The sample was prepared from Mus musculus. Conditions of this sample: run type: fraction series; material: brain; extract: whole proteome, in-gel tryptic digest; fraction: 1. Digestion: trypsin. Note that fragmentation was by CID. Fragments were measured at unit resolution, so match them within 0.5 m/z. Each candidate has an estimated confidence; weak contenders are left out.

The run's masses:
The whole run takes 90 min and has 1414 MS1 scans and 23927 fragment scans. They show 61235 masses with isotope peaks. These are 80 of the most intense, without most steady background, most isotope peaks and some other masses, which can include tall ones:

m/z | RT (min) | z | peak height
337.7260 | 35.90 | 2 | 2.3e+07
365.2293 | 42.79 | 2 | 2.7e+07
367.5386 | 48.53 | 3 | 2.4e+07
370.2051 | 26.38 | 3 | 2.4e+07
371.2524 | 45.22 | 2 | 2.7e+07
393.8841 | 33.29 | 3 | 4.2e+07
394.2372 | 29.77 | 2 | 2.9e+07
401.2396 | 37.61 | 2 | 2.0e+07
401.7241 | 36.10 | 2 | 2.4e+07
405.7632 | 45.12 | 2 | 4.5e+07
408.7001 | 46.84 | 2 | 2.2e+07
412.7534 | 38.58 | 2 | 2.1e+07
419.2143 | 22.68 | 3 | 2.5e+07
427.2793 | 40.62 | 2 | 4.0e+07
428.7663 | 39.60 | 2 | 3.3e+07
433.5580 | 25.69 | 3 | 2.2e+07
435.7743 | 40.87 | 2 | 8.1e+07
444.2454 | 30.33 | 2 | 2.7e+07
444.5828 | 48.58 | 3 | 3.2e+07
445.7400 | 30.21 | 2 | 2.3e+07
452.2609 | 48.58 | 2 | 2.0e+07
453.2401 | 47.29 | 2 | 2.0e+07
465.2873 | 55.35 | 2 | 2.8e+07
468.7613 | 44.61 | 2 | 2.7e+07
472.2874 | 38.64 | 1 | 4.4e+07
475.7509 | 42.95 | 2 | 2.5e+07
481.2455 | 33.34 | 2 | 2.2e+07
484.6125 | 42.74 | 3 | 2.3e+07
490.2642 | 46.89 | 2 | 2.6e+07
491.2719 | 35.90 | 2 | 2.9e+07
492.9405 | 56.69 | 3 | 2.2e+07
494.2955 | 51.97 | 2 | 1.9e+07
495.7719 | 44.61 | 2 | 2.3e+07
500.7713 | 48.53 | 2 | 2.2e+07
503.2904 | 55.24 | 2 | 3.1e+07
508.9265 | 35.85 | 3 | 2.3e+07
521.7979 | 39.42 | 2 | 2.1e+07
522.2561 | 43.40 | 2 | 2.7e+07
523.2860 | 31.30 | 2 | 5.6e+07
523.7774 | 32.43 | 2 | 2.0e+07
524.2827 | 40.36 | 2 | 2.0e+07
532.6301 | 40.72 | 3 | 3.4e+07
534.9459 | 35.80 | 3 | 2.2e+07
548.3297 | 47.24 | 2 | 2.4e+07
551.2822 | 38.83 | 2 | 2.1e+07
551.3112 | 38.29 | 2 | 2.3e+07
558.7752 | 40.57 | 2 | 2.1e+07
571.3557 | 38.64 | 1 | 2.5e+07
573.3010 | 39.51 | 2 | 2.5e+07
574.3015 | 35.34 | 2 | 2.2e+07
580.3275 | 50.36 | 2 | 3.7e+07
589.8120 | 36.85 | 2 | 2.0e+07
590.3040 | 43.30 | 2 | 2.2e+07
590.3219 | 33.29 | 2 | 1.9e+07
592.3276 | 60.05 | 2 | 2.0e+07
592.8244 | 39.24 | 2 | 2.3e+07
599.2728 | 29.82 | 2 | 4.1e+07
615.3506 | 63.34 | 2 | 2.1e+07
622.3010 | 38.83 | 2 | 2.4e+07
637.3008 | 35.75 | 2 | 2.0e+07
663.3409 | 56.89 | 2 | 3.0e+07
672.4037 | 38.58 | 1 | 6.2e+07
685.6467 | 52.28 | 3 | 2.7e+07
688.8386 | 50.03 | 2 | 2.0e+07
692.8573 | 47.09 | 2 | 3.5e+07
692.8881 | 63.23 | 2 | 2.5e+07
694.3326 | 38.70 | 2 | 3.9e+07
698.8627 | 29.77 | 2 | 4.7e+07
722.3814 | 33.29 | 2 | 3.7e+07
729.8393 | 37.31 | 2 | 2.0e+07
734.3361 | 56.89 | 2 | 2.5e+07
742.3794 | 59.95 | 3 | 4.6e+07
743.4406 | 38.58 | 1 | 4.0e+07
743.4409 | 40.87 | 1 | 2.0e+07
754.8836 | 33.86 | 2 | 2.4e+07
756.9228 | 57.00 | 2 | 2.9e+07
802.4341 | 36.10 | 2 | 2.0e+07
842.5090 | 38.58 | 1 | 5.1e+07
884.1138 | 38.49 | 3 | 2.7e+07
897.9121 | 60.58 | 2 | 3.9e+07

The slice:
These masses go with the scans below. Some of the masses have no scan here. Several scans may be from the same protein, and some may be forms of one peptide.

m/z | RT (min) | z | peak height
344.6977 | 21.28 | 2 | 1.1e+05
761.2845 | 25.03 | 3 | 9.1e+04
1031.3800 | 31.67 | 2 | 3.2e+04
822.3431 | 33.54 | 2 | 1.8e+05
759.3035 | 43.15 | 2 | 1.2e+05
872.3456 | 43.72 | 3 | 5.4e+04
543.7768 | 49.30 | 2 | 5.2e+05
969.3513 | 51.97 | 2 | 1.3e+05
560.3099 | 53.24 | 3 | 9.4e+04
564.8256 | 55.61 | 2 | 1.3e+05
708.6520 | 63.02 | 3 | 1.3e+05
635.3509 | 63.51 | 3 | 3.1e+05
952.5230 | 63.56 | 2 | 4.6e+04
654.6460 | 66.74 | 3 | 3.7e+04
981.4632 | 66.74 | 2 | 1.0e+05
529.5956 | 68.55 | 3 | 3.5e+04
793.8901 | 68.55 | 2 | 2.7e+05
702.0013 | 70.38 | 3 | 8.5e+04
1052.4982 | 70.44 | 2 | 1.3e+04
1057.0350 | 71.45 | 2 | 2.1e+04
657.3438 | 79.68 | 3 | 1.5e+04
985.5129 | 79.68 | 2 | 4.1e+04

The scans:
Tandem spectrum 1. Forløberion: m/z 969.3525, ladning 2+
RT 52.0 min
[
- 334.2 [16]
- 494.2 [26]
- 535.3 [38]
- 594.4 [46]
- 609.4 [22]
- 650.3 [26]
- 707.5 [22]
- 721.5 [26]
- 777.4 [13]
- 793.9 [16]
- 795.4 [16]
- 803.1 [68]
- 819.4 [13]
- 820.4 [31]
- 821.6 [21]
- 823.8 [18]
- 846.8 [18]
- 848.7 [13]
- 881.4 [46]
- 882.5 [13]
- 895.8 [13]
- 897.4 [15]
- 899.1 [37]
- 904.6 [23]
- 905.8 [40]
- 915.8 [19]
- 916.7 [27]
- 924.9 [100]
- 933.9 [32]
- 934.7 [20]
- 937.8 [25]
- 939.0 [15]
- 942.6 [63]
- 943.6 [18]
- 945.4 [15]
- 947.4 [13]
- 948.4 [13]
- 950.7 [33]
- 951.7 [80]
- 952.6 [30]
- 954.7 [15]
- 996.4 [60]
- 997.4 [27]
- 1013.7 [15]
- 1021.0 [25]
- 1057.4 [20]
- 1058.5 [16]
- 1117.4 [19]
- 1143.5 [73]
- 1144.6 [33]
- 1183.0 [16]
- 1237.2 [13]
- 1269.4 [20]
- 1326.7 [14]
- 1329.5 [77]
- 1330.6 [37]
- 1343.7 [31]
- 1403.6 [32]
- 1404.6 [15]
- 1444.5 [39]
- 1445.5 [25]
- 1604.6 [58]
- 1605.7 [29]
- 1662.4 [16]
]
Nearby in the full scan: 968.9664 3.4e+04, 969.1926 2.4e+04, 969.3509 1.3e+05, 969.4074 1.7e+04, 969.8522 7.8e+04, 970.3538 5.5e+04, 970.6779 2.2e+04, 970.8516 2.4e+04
Peptide candidates:
* FWC[Carbamidomethyl]DGEFDC[Carbamidomethyl]ADGSDEK (confidence 99%)
Ions assigned: {"334.2": "b_2", "494.2": "b_3", "535.3": "y_5", "609.4": "b_4", "650.3": "y_6", "721.5": "y_7", "777.4": "b_6-H2O", "793.9": "y_14-H2O^2", "795.4": "b_6", "803.1": "y_14^2", "881.4": "y_8", "882.5": "y_8+i", "895.8": "y_15^2", "942.6": "b_7", "943.6": "b_7+i", "996.4": "y_9", "997.4": "y_9+i", "1057.4": "b_8", "1058.5": "b_8+i", "1143.5": "y_10", "1144.6": "y_10+i", "1329.5": "y_12", "1330.6": "y_12+i", "1403.6": "b_11", "1404.6": "b_11+i", "1444.5": "y_13", "1445.5": "y_13+i", "1604.6": "y_14", "1605.7": "y_14+i", "1662.4": "b_14"}

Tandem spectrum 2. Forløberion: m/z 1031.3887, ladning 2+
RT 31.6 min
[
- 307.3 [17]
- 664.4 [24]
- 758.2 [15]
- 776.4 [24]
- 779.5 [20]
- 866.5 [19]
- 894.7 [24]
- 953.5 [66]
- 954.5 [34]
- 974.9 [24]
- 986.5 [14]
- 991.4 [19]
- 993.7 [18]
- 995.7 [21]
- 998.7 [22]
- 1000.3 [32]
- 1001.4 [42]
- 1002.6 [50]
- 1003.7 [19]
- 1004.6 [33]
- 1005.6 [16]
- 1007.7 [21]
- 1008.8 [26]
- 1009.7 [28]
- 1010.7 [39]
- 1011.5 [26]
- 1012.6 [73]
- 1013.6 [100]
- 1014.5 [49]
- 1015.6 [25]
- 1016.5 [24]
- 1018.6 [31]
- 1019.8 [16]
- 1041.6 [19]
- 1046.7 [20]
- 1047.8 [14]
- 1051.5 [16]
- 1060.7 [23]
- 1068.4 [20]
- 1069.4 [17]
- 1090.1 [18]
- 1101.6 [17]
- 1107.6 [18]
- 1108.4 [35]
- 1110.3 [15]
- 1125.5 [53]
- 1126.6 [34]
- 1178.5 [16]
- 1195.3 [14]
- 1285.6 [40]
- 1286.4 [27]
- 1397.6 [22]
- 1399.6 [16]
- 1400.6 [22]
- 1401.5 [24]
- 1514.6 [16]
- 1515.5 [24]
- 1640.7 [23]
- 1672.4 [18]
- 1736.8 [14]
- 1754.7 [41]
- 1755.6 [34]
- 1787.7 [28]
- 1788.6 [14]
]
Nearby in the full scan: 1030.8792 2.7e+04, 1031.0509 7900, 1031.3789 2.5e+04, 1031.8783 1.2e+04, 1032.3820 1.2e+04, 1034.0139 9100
Peptide candidates:
* LC[Carbamidomethyl]DGTNDC[Carbamidomethyl]GDSSDELDC[Carbamidomethyl]K as its M+1 isotope (confidence 90%)
Ions assigned: {"307.3": "y_2", "664.4": "y_5", "758.2": "b_7-H2O or y_13^2", "776.4": "b_7", "779.5": "y_6", "866.5": "y_7", "894.7": "y_16^2", "953.5": "y_8", "954.5": "y_8+i", "1051.5": "y_9-NH3", "1068.4": "y_9", "1069.4": "y_9+i", "1107.6": "y_10-H2O", "1108.4": "b_10", "1125.5": "y_10", "1126.6": "y_10+i", "1178.5": "b_11-NH3", "1195.3": "b_11", "1285.6": "y_11", "1286.4": "y_11+i", "1397.6": "b_13", "1400.6": "y_12", "1401.5": "y_12+i", "1514.6": "y_13", "1754.7": "b_16", "1755.6": "b_16+i", "1787.7": "y_16", "1788.6": "y_16+i"}

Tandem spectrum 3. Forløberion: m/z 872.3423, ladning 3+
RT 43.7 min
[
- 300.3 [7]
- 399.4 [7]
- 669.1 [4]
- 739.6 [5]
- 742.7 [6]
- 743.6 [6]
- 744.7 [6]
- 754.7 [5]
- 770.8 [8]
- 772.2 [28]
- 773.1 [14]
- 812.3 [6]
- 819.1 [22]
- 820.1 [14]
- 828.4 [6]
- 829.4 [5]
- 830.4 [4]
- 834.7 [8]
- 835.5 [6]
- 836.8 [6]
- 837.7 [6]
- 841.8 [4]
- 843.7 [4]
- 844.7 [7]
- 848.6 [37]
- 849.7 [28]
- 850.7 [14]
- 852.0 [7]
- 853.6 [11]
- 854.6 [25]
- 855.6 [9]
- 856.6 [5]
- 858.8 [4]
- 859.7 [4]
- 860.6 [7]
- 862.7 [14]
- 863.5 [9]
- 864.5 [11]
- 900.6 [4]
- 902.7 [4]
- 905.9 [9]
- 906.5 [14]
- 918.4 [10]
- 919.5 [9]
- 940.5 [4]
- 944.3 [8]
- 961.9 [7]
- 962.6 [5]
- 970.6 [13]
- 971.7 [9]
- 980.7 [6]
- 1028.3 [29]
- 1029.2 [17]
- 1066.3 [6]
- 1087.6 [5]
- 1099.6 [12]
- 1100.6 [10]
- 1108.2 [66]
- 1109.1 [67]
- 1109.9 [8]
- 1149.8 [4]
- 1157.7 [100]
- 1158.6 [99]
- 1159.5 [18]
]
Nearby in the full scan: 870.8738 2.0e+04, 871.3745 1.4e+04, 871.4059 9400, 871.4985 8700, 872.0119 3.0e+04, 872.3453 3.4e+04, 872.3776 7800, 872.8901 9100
Peptide candidates:
* LWVC[Carbamidomethyl]DEDPDC[Carbamidomethyl]ADASDEANC[Carbamidomethyl]DKK as its M+2 isotope (confidence 45%)
* LWVC[Carbamidomethyl]DEDPDC[Carbamidomethyl]ADASDEAN[Deamidated]C[Carbamidomethyl]DKK as its M+1 isotope (confidence 45%)
The 1 Da shift has two readings: isotope or deamidation.
Ions assigned for the first candidate: {"300.3": "b_2", "399.4": "b_3", "772.2": "y_20^3", "848.6": "y_15^2", "864.5": "y_7", "905.9": "y_16^2", "918.4": "b_7", "970.6": "y_17^2", "1028.3": "y_18^2", "1108.2": "y_19^2", "1157.7": "y_20^2"}

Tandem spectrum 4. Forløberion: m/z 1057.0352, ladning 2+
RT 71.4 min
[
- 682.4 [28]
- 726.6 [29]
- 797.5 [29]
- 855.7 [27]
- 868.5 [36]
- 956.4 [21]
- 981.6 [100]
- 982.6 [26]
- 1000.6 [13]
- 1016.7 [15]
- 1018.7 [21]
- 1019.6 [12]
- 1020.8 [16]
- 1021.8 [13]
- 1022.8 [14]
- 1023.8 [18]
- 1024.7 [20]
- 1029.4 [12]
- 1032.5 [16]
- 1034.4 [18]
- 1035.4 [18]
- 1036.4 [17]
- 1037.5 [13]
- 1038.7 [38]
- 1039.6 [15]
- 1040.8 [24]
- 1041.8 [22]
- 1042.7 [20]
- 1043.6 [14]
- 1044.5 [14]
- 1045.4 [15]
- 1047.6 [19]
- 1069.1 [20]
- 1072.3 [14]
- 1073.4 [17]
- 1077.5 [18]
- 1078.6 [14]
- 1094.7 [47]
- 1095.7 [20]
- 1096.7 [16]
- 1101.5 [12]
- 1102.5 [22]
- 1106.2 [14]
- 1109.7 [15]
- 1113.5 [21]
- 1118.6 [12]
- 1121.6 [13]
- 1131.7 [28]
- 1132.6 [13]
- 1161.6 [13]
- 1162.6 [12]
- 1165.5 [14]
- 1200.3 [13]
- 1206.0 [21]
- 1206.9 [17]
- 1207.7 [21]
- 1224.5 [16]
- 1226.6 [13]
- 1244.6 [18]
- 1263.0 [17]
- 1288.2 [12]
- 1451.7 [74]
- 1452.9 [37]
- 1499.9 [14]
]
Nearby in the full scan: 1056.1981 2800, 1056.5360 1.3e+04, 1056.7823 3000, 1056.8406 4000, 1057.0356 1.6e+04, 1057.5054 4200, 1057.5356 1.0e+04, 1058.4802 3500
Peptide candidates:
* SLSDEEPFLILADQHEIR as its M+1 isotope (confidence 99%)
Ions assigned: {"682.4": "y_5", "726.6": "y_12^2", "797.5": "y_6", "855.7": "y_14^2", "868.5": "y_7", "981.6": "y_8", "982.6": "y_8+i", "1000.6": "b_9-H2O", "1018.7": "b_9", "1019.6": "b_9+i", "1047.6": "prec-H2O^2", "1094.7": "y_9", "1095.7": "y_9+i", "1131.7": "b_10", "1132.6": "b_10+i", "1207.7": "y_10", "1226.6": "b_11-H2O", "1451.7": "y_12", "1452.9": "y_12+i"}

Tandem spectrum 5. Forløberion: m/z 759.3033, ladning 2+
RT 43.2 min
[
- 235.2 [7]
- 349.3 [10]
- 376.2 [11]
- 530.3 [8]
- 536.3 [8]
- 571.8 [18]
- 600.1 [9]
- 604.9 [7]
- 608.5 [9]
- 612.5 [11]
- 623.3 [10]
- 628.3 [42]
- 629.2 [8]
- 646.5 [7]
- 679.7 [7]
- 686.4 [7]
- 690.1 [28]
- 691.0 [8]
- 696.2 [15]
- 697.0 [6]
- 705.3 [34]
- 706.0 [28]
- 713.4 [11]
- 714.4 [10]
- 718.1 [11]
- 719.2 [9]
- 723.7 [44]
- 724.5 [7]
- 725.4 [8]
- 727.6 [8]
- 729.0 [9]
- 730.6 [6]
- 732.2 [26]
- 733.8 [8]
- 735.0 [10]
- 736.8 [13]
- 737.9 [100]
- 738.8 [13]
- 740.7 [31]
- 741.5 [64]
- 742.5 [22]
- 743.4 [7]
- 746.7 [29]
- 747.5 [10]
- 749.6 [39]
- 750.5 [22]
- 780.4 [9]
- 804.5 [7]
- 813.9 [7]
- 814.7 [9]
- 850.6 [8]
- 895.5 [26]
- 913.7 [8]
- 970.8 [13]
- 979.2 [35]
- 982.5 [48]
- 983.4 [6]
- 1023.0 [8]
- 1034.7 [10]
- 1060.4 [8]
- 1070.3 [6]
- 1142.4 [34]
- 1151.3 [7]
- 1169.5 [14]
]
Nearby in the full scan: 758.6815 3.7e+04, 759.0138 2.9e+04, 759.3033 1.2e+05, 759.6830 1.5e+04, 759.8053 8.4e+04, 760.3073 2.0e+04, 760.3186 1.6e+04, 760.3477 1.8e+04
Peptide candidates:
* DFLC[Carbamidomethyl]SN[Deamidated]GDC[Carbamidomethyl]VSSR (confidence 98%)
Ions assigned: {"235.2": "a_2", "349.3": "y_3", "376.2": "b_3", "536.3": "b_4", "571.8": "y_10^2", "608.5": "y_5", "623.3": "b_5", "628.3": "y_11^2", "723.7": "y_6", "724.5": "y_6+i", "780.4": "y_7", "895.5": "y_8", "982.5": "y_9", "983.4": "y_9+i", "1070.3": "b_9", "1142.4": "y_10", "1151.3": "b_10-H2O", "1169.5": "b_10"}

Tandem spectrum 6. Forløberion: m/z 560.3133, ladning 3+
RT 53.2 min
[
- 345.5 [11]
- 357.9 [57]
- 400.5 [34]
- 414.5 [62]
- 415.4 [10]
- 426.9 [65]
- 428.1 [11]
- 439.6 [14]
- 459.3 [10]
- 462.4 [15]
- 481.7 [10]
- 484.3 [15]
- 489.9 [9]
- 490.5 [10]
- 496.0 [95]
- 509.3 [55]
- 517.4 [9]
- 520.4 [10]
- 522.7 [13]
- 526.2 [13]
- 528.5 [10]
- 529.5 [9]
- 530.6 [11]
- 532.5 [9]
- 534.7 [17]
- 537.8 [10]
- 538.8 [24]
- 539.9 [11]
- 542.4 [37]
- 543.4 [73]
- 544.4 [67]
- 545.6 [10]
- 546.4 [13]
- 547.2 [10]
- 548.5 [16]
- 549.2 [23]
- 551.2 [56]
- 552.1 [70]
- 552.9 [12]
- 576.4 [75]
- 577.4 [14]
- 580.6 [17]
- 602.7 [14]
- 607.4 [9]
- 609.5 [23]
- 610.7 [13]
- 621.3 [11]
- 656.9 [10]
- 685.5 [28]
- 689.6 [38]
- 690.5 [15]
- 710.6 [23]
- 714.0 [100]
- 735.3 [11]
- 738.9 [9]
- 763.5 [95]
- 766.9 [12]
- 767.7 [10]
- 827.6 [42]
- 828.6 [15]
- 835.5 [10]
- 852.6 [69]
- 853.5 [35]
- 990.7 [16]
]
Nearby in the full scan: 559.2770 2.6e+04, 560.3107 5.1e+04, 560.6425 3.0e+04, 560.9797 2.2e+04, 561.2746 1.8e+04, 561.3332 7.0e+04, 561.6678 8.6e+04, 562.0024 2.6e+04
Peptide candidates:
* LPHTAPPIYLNSDLK (confidence 90%)
Ions assigned: {"345.5": "y_6^2", "357.9": "b_7^2", "414.5": "b_8^2", "426.9": "y_7^2", "462.4": "y_4", "496.0": "b_9^2", "520.4": "b_5", "543.4": "b_10-H2O^2", "576.4": "y_5", "577.4": "y_5+i", "580.6": "y_10^2", "609.5": "b_11^2", "689.6": "y_6", "690.5": "y_6+i", "710.6": "b_13^2", "827.6": "b_8", "828.6": "b_8+i", "852.6": "y_7", "853.5": "y_7+i"}

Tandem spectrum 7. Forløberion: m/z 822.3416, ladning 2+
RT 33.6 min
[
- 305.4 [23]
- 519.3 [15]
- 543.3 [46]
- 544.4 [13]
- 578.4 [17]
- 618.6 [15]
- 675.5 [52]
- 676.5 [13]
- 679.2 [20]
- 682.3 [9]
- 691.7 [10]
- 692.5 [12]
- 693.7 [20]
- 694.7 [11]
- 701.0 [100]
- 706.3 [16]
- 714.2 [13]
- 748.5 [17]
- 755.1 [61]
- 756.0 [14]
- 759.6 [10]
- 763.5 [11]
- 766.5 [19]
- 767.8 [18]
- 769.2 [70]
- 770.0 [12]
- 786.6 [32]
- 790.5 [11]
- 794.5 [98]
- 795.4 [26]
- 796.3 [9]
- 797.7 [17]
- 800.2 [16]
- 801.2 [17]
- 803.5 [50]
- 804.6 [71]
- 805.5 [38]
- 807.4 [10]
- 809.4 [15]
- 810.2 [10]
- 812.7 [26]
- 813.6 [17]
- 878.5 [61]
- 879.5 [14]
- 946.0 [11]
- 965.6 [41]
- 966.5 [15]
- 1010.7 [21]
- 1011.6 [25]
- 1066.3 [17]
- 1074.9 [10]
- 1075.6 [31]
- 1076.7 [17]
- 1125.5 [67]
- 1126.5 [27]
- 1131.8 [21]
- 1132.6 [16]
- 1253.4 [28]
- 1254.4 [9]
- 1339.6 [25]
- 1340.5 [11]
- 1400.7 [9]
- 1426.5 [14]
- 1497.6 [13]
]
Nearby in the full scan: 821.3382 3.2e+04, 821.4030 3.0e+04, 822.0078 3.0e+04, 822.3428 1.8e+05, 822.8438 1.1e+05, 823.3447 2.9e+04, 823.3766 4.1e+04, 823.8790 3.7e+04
Peptide candidates:
* DQFQC[Carbamidomethyl]SN[Deamidated]GQC[Carbamidomethyl]LSAK (confidence 98%)
Ions assigned: {"305.4": "y_3", "519.3": "b_4", "578.4": "y_5", "679.2": "b_5", "701.0": "y_12^2", "706.3": "y_6", "748.5": "b_6-H2O", "763.5": "y_7", "766.5": "b_6", "878.5": "y_8", "879.5": "y_8+i", "965.6": "y_9", "966.5": "y_9+i", "1066.3": "b_9", "1125.5": "y_10", "1126.5": "y_10+i", "1253.4": "y_11", "1254.4": "y_11+i", "1339.6": "b_11", "1340.5": "b_11+i", "1400.7": "y_12", "1426.5": "b_12", "1497.6": "b_13"}

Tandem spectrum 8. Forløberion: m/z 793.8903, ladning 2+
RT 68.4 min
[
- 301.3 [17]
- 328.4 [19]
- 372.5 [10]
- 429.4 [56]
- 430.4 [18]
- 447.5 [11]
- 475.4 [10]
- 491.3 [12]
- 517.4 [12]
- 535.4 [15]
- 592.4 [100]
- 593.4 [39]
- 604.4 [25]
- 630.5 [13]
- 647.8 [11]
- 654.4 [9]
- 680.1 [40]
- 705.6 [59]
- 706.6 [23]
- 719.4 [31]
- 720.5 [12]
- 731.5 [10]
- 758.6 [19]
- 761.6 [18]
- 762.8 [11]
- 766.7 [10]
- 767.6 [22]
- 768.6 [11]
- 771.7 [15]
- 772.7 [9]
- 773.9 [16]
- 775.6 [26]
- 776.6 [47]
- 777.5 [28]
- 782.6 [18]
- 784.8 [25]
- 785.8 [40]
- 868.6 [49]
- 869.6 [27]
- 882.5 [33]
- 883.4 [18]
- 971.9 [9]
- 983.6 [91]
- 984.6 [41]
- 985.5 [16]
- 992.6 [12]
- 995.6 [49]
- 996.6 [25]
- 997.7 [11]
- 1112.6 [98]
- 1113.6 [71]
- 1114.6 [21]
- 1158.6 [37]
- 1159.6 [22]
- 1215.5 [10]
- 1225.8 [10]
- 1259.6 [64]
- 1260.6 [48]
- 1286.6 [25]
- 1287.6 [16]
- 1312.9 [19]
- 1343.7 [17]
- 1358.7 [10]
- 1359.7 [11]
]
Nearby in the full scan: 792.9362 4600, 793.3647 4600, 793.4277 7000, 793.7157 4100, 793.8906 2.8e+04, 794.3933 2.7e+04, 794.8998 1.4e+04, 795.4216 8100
Peptide candidates:
* IDVFEDYIYGAGPK (confidence 99%)
Ions assigned: {"301.3": "y_3", "328.4": "b_3", "372.5": "y_4", "429.4": "y_5", "430.4": "y_5+i", "475.4": "b_4", "592.4": "y_6", "593.4": "y_6+i", "604.4": "b_5", "630.5": "y_11^2", "680.1": "y_12^2", "705.6": "y_7", "706.6": "y_7+i", "719.4": "b_6", "720.5": "b_6+i", "868.6": "y_8", "869.6": "y_8+i", "882.5": "b_7", "883.4": "b_7+i", "983.6": "y_9", "984.6": "y_9+i", "995.6": "b_8", "996.6": "b_8+i", "1112.6": "y_10", "1113.6": "y_10+i", "1158.6": "b_9", "1159.6": "b_9+i", "1259.6": "y_11", "1260.6": "y_11+i", "1286.6": "b_11", "1287.6": "b_11+i", "1343.7": "b_12", "1358.7": "y_12"}

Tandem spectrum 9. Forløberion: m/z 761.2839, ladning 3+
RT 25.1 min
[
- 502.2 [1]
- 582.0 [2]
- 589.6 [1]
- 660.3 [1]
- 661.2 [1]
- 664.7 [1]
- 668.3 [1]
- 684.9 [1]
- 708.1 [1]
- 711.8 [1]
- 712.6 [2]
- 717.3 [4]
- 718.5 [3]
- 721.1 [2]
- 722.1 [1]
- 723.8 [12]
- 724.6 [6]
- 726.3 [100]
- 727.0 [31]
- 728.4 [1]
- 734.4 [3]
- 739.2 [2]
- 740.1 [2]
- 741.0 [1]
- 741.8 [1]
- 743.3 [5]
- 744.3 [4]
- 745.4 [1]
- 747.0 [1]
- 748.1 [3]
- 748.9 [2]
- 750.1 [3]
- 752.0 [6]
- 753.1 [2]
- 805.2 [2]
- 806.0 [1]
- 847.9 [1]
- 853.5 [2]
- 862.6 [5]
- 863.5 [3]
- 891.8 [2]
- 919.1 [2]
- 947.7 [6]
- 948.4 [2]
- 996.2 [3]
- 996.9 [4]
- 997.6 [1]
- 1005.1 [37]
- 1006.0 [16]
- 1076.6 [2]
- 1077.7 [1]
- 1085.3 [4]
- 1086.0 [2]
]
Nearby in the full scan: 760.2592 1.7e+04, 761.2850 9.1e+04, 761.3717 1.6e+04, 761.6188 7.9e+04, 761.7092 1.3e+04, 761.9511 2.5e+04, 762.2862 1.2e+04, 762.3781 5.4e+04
Peptide candidates:
* IC[Carbamidomethyl]NGINDC[Carbamidomethyl]GDN[Deamidated]SDEEHC[Carbamidomethyl]SGK (confidence 40%)
* IC[Carbamidomethyl]N[Deamidated]GINDC[Carbamidomethyl]GDNSDEEHC[Carbamidomethyl]SGK (confidence 20%)
* IC[Carbamidomethyl]NGIN[Deamidated]DC[Carbamidomethyl]GDNSDEEHC[Carbamidomethyl]SGK (confidence 10%)
* something unlisted (confidence 30%)
Too few site-determining ions to place the modification firmly.
Ions assigned for the first candidate: {"717.3": "y_6", "723.8": "y_19^3", "1005.1": "y_18^2"}

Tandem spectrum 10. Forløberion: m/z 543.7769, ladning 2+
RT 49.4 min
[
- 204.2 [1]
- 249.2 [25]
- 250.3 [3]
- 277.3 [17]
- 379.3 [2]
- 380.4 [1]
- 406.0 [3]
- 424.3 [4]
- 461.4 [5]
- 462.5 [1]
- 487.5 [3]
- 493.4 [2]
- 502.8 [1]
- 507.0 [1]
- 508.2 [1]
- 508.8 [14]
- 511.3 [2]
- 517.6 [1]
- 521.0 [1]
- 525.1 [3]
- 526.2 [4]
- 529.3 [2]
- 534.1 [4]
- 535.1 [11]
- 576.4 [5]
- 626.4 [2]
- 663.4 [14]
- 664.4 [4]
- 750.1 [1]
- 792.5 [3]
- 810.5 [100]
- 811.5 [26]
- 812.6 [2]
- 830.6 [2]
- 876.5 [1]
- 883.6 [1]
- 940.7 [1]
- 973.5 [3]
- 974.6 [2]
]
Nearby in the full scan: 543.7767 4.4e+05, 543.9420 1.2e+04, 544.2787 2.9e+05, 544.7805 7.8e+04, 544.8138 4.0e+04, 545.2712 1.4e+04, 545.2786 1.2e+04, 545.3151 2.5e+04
Peptide candidates:
* LYFSDGSLGK (confidence 99%)
Ions assigned: {"204.2": "y_2", "249.2": "a_2", "277.3": "b_2", "406.0": "y_8^2", "424.3": "b_3", "461.4": "y_5", "462.5": "y_5+i", "487.5": "y_9^2", "535.1": "prec-H2O^2", "576.4": "y_6", "626.4": "b_5", "663.4": "y_7", "664.4": "y_7+i", "792.5": "y_8-H2O", "810.5": "y_8", "811.5": "y_8+i", "973.5": "y_9", "974.6": "y_9+i"}

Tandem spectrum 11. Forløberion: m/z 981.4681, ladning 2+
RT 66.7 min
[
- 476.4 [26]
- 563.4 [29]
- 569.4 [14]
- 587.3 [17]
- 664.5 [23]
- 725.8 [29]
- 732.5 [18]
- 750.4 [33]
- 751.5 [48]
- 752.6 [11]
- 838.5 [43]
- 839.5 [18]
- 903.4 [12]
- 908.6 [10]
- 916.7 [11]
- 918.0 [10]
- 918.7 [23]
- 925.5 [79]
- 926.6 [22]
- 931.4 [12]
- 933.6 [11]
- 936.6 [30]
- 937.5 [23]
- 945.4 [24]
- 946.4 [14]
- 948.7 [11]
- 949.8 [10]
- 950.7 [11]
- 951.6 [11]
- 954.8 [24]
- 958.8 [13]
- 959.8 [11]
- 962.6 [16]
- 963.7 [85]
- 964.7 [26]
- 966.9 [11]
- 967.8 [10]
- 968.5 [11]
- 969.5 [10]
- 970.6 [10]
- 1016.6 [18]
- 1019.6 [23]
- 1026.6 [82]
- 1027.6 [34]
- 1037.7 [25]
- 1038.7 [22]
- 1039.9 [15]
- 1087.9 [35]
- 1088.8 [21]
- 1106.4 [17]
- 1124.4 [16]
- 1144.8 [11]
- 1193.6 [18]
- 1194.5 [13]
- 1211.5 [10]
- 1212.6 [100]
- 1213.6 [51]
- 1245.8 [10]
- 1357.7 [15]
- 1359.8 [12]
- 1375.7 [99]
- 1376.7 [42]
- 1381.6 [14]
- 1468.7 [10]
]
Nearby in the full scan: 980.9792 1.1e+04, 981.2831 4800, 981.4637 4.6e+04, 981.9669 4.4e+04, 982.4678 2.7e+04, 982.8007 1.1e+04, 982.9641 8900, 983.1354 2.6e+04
Peptide candidates:
* AWDTLYWTSSSTSSITR (confidence 99%)
Ions assigned: {"476.4": "y_4", "563.4": "y_5", "569.4": "b_5-H2O", "587.3": "b_5", "664.5": "y_6", "732.5": "b_6-H2O", "750.4": "b_6", "751.5": "y_7", "752.6": "y_7+i", "838.5": "y_8", "839.5": "y_8+i", "908.6": "a_7 or y_9-NH3", "925.5": "y_9", "926.6": "y_9+i", "936.6": "b_7", "1019.6": "b_8-H2O", "1026.6": "y_10", "1027.6": "y_10+i", "1037.7": "b_8", "1193.6": "b_10-H2O", "1194.5": "b_10-H2O+i", "1211.5": "b_10", "1212.6": "y_11", "1213.6": "y_11+i", "1357.7": "y_12-H2O", "1375.7": "y_12", "1376.7": "y_12+i", "1381.6": "b_12-H2O", "1468.7": "b_13-H2O"}

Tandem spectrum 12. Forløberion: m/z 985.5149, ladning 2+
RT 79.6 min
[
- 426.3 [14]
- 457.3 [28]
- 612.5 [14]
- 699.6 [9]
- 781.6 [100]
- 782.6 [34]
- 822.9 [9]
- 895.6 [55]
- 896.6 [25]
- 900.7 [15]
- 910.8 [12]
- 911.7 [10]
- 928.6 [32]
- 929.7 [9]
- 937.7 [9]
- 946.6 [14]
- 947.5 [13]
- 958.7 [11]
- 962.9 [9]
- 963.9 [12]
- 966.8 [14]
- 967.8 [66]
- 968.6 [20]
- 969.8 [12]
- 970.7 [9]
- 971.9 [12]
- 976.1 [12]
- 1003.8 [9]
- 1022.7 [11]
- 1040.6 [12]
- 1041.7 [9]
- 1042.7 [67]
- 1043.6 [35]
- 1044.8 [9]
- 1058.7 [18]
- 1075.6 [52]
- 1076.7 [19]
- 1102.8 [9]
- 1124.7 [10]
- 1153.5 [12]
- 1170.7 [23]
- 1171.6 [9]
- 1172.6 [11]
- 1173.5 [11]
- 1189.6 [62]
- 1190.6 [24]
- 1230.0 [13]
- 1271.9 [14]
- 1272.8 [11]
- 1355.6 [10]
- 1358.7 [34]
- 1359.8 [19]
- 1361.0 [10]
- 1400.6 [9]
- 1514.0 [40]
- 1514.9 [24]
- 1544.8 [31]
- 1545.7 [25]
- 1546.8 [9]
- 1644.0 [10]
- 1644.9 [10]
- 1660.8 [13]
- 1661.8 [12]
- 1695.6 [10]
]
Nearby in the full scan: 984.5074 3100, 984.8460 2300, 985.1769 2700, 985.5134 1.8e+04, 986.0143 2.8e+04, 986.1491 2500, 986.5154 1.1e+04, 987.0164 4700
Peptide candidates:
* NVIVWSTQFNPGGIFYK (confidence 99%)
Ions assigned: {"426.3": "b_4", "457.3": "y_3", "612.5": "b_5", "699.6": "b_6", "781.6": "y_7", "782.6": "y_7+i", "895.6": "y_8", "896.6": "y_8+i", "928.6": "b_8", "929.7": "b_8+i", "1042.7": "y_9", "1043.6": "y_9+i", "1075.6": "b_9", "1076.7": "b_9+i", "1170.7": "y_10", "1172.6": "b_10-NH3", "1189.6": "b_10", "1190.6": "b_10+i", "1358.7": "y_12", "1359.8": "y_12+i", "1514.0": "b_14", "1514.9": "b_14+i", "1544.8": "y_13", "1545.7": "y_13+i", "1644.0": "y_14", "1644.9": "y_14+i", "1660.8": "b_15", "1661.8": "b_15+i"}

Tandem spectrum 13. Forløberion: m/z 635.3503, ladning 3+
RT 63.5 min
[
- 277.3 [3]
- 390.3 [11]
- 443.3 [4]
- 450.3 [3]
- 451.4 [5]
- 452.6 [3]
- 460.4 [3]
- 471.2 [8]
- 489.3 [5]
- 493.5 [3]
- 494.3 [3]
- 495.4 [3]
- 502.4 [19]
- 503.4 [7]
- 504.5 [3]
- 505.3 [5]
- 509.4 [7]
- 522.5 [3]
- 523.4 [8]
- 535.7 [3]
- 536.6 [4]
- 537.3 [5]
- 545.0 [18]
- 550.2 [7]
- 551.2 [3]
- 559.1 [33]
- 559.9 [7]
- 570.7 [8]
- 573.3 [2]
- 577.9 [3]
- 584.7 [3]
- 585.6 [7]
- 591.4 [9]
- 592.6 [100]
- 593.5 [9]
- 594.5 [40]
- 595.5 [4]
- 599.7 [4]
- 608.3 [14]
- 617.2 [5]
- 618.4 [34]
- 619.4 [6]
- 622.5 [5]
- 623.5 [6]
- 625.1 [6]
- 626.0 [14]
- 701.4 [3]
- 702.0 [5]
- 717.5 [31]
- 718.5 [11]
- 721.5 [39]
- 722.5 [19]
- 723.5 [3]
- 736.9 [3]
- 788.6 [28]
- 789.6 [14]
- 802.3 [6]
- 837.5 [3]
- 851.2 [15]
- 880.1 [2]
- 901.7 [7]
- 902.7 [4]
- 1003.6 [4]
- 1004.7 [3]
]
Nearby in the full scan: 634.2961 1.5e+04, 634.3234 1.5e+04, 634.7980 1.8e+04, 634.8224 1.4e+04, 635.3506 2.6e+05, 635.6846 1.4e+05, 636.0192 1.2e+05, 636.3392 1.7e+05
Peptide candidates:
* VVHNTAVPNALAVDWIGK (confidence 99%)
Ions assigned: {"450.3": "b_4", "502.4": "b_10^2", "559.1": "b_11^2", "592.6": "y_11^2", "594.5": "b_12^2", "618.4": "y_5", "619.4": "y_5+i", "622.5": "b_6", "717.5": "y_6", "718.5": "y_6+i", "721.5": "b_7", "722.5": "b_7+i", "788.6": "y_7", "789.6": "y_7+i", "851.2": "b_16^2", "901.7": "y_8", "902.7": "y_8+i", "1003.6": "b_10"}

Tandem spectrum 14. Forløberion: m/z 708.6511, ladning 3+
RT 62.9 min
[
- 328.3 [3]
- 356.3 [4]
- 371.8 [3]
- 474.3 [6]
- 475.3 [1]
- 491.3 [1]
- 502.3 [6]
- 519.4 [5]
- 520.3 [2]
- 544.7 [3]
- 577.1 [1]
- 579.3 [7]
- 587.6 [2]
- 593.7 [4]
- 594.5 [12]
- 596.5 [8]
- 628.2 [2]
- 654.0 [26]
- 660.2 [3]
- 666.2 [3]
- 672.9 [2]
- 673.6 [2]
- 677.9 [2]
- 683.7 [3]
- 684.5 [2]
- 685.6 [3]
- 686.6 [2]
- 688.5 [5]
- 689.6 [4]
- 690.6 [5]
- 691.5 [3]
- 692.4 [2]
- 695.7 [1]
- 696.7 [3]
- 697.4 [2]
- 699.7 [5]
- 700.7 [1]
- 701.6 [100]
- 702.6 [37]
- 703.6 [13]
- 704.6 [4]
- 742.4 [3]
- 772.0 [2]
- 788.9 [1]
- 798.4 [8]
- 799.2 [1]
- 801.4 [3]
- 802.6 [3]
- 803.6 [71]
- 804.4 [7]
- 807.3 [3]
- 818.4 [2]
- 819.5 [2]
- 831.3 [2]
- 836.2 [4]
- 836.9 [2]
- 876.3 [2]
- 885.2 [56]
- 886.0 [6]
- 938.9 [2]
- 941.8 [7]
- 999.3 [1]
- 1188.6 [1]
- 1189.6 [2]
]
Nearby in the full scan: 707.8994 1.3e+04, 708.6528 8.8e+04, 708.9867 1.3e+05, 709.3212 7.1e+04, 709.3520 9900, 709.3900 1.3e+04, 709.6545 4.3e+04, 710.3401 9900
Peptide candidates:
* AGNLYWIDC[Carbamidomethyl]C[Carbamidomethyl]EYPHIGR (confidence 90%)
Ions assigned: {"356.3": "b_4", "371.8": "y_6^2", "502.3": "b_5-NH3", "519.4": "b_5", "520.3": "b_5+i", "579.3": "y_5", "596.5": "y_9^2", "654.0": "y_10^2", "701.6": "y_11-H2O^2", "742.4": "y_6", "801.4": "b_7-NH3", "803.6": "y_12^2", "885.2": "y_13^2", "941.8": "y_14^2"}

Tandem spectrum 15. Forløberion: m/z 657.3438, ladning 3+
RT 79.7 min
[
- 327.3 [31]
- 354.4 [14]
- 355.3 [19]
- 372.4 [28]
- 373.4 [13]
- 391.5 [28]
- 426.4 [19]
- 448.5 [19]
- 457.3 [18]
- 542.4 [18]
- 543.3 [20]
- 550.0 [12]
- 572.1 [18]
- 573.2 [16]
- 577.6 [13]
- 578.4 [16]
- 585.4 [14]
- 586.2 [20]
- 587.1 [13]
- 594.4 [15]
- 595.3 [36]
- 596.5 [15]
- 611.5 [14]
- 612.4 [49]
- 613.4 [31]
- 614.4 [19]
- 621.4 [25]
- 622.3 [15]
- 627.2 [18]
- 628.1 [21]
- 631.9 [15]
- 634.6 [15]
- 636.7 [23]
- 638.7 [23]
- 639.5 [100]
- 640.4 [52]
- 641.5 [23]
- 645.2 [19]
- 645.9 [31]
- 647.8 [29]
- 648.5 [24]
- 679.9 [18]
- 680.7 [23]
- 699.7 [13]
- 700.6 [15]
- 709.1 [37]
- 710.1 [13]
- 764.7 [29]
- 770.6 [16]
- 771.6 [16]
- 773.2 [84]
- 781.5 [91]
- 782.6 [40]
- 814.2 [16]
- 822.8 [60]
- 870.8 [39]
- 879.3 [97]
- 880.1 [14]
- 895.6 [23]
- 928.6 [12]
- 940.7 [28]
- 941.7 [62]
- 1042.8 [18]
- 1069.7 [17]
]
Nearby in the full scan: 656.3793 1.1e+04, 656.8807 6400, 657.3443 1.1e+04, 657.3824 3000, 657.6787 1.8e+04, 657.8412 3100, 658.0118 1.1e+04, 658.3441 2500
The same neutral mass as scan 12, in a different charge state and at about the same time. Shared peaks include scan 12's b_4, b_5, y_3, y_7, y_8 and y_9.
Peptide candidates:
* NVIVWSTQFNPGGIFYK (confidence 99%)
Ions assigned: {"327.3": "b_3", "391.5": "y_7^2", "426.4": "b_4", "448.5": "y_8^2", "457.3": "y_3", "594.4": "b_5-H2O", "595.3": "b_10^2", "612.4": "b_5", "636.7": "y_11^2", "679.9": "y_12^2", "773.2": "y_13^2", "781.5": "y_7", "782.6": "y_7+i", "822.8": "y_14^2", "879.3": "y_15^2", "895.6": "y_8", "928.6": "b_8 or y_16^2", "1042.8": "y_9"}

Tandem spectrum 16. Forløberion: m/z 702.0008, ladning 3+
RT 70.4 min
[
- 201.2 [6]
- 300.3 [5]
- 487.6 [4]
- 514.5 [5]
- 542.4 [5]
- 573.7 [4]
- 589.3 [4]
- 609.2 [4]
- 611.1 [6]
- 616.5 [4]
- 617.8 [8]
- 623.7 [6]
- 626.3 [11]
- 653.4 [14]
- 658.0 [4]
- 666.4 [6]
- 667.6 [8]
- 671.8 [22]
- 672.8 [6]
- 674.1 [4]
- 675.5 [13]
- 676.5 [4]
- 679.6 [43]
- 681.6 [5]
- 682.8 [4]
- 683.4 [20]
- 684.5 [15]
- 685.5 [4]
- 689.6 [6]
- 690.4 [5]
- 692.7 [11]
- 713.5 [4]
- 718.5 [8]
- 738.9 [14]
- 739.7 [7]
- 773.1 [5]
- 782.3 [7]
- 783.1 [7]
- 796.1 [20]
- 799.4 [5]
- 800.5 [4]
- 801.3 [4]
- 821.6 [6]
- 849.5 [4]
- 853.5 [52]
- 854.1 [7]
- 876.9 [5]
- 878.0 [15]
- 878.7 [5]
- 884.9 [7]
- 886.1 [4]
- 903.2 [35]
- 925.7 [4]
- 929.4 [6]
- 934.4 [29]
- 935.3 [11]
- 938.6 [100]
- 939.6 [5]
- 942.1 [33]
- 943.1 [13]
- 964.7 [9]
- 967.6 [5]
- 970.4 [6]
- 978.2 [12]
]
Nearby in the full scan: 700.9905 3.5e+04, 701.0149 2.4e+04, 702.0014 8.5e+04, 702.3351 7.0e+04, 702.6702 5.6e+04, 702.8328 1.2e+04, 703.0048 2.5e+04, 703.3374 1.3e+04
Peptide candidates:
* DIAVDWVAGNVYWTDHSR (confidence 99%)
Ions assigned: {"201.2": "a_2", "300.3": "b_3", "589.3": "y_9^2", "617.8": "y_10^2", "626.3": "y_16^3", "653.4": "y_11^2", "796.1": "y_13^2 or b_14^2", "799.4": "b_7", "853.5": "y_14^2 or b_15^2", "903.2": "y_15^2", "938.6": "y_16^2", "964.7": "y_7"}

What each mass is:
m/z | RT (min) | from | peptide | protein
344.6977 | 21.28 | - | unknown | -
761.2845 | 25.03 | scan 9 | IC[Carbamidomethyl]NGINDC[Carbamidomethyl]GDN[Deamidated]SDEEHC[Carbamidomethyl]SGK (only a guess) | Lrp1b, if the peptide is right
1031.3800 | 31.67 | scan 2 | LC[Carbamidomethyl]DGTNDC[Carbamidomethyl]GDSSDELDC[Carbamidomethyl]K as its M+1 isotope | Lrp1b
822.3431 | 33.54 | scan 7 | DQFQC[Carbamidomethyl]SN[Deamidated]GQC[Carbamidomethyl]LSAK | Lrp1b
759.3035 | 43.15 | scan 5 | DFLC[Carbamidomethyl]SN[Deamidated]GDC[Carbamidomethyl]VSSR | Lrp1b
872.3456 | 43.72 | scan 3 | LWVC[Carbamidomethyl]DEDPDC[Carbamidomethyl]ADASDEANC[Carbamidomethyl]DKK as its M+2 isotope (uncertain) | Lrp1b
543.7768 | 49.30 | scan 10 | LYFSDGSLGK | Lrp1b
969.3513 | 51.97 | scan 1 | FWC[Carbamidomethyl]DGEFDC[Carbamidomethyl]ADGSDEK | Lrp1b
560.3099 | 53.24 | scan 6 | LPHTAPPIYLNSDLK | Lrp1b
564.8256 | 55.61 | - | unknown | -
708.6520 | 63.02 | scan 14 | AGNLYWIDC[Carbamidomethyl]C[Carbamidomethyl]EYPHIGR | Lrp1b
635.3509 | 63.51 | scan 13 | VVHNTAVPNALAVDWIGK | Lrp1b
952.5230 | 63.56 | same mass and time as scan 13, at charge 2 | VVHNTAVPNALAVDWIGK | Lrp1b
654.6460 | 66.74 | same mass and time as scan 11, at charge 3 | AWDTLYWTSSSTSSITR | Lrp1b
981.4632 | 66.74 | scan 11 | AWDTLYWTSSSTSSITR | Lrp1b
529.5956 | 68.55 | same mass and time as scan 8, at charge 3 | IDVFEDYIYGAGPK | Lrp1b
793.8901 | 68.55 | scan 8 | IDVFEDYIYGAGPK | Lrp1b
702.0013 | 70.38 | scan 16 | DIAVDWVAGNVYWTDHSR | Lrp1b
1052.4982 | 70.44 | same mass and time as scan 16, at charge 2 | DIAVDWVAGNVYWTDHSR | Lrp1b
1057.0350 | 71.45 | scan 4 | SLSDEEPFLILADQHEIR as its M+1 isotope | Lrp1b
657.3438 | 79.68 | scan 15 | NVIVWSTQFNPGGIFYK | Lrp1b
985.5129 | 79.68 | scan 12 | NVIVWSTQFNPGGIFYK | Lrp1b

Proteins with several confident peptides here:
- Scans 1, 2, 3, 4, 5, 6, 7, 8, 10, 11, 12, 13, 14, 15 and 16: 14 peptides of Low-density lipoprotein receptor-related protein 1B (Lrp1b, Q9JI18). These scans cover residues 2279-2295, 2377-2386, 2570-2587, 3009-3026, 3082-3099, 3141-3157, 3453-3474, 3519-3547, 3556-3569, 3933-3949, 3973-3990, 4121-4134 and 4533-4547 of its 4599 residues. Scan 9 may belong here too.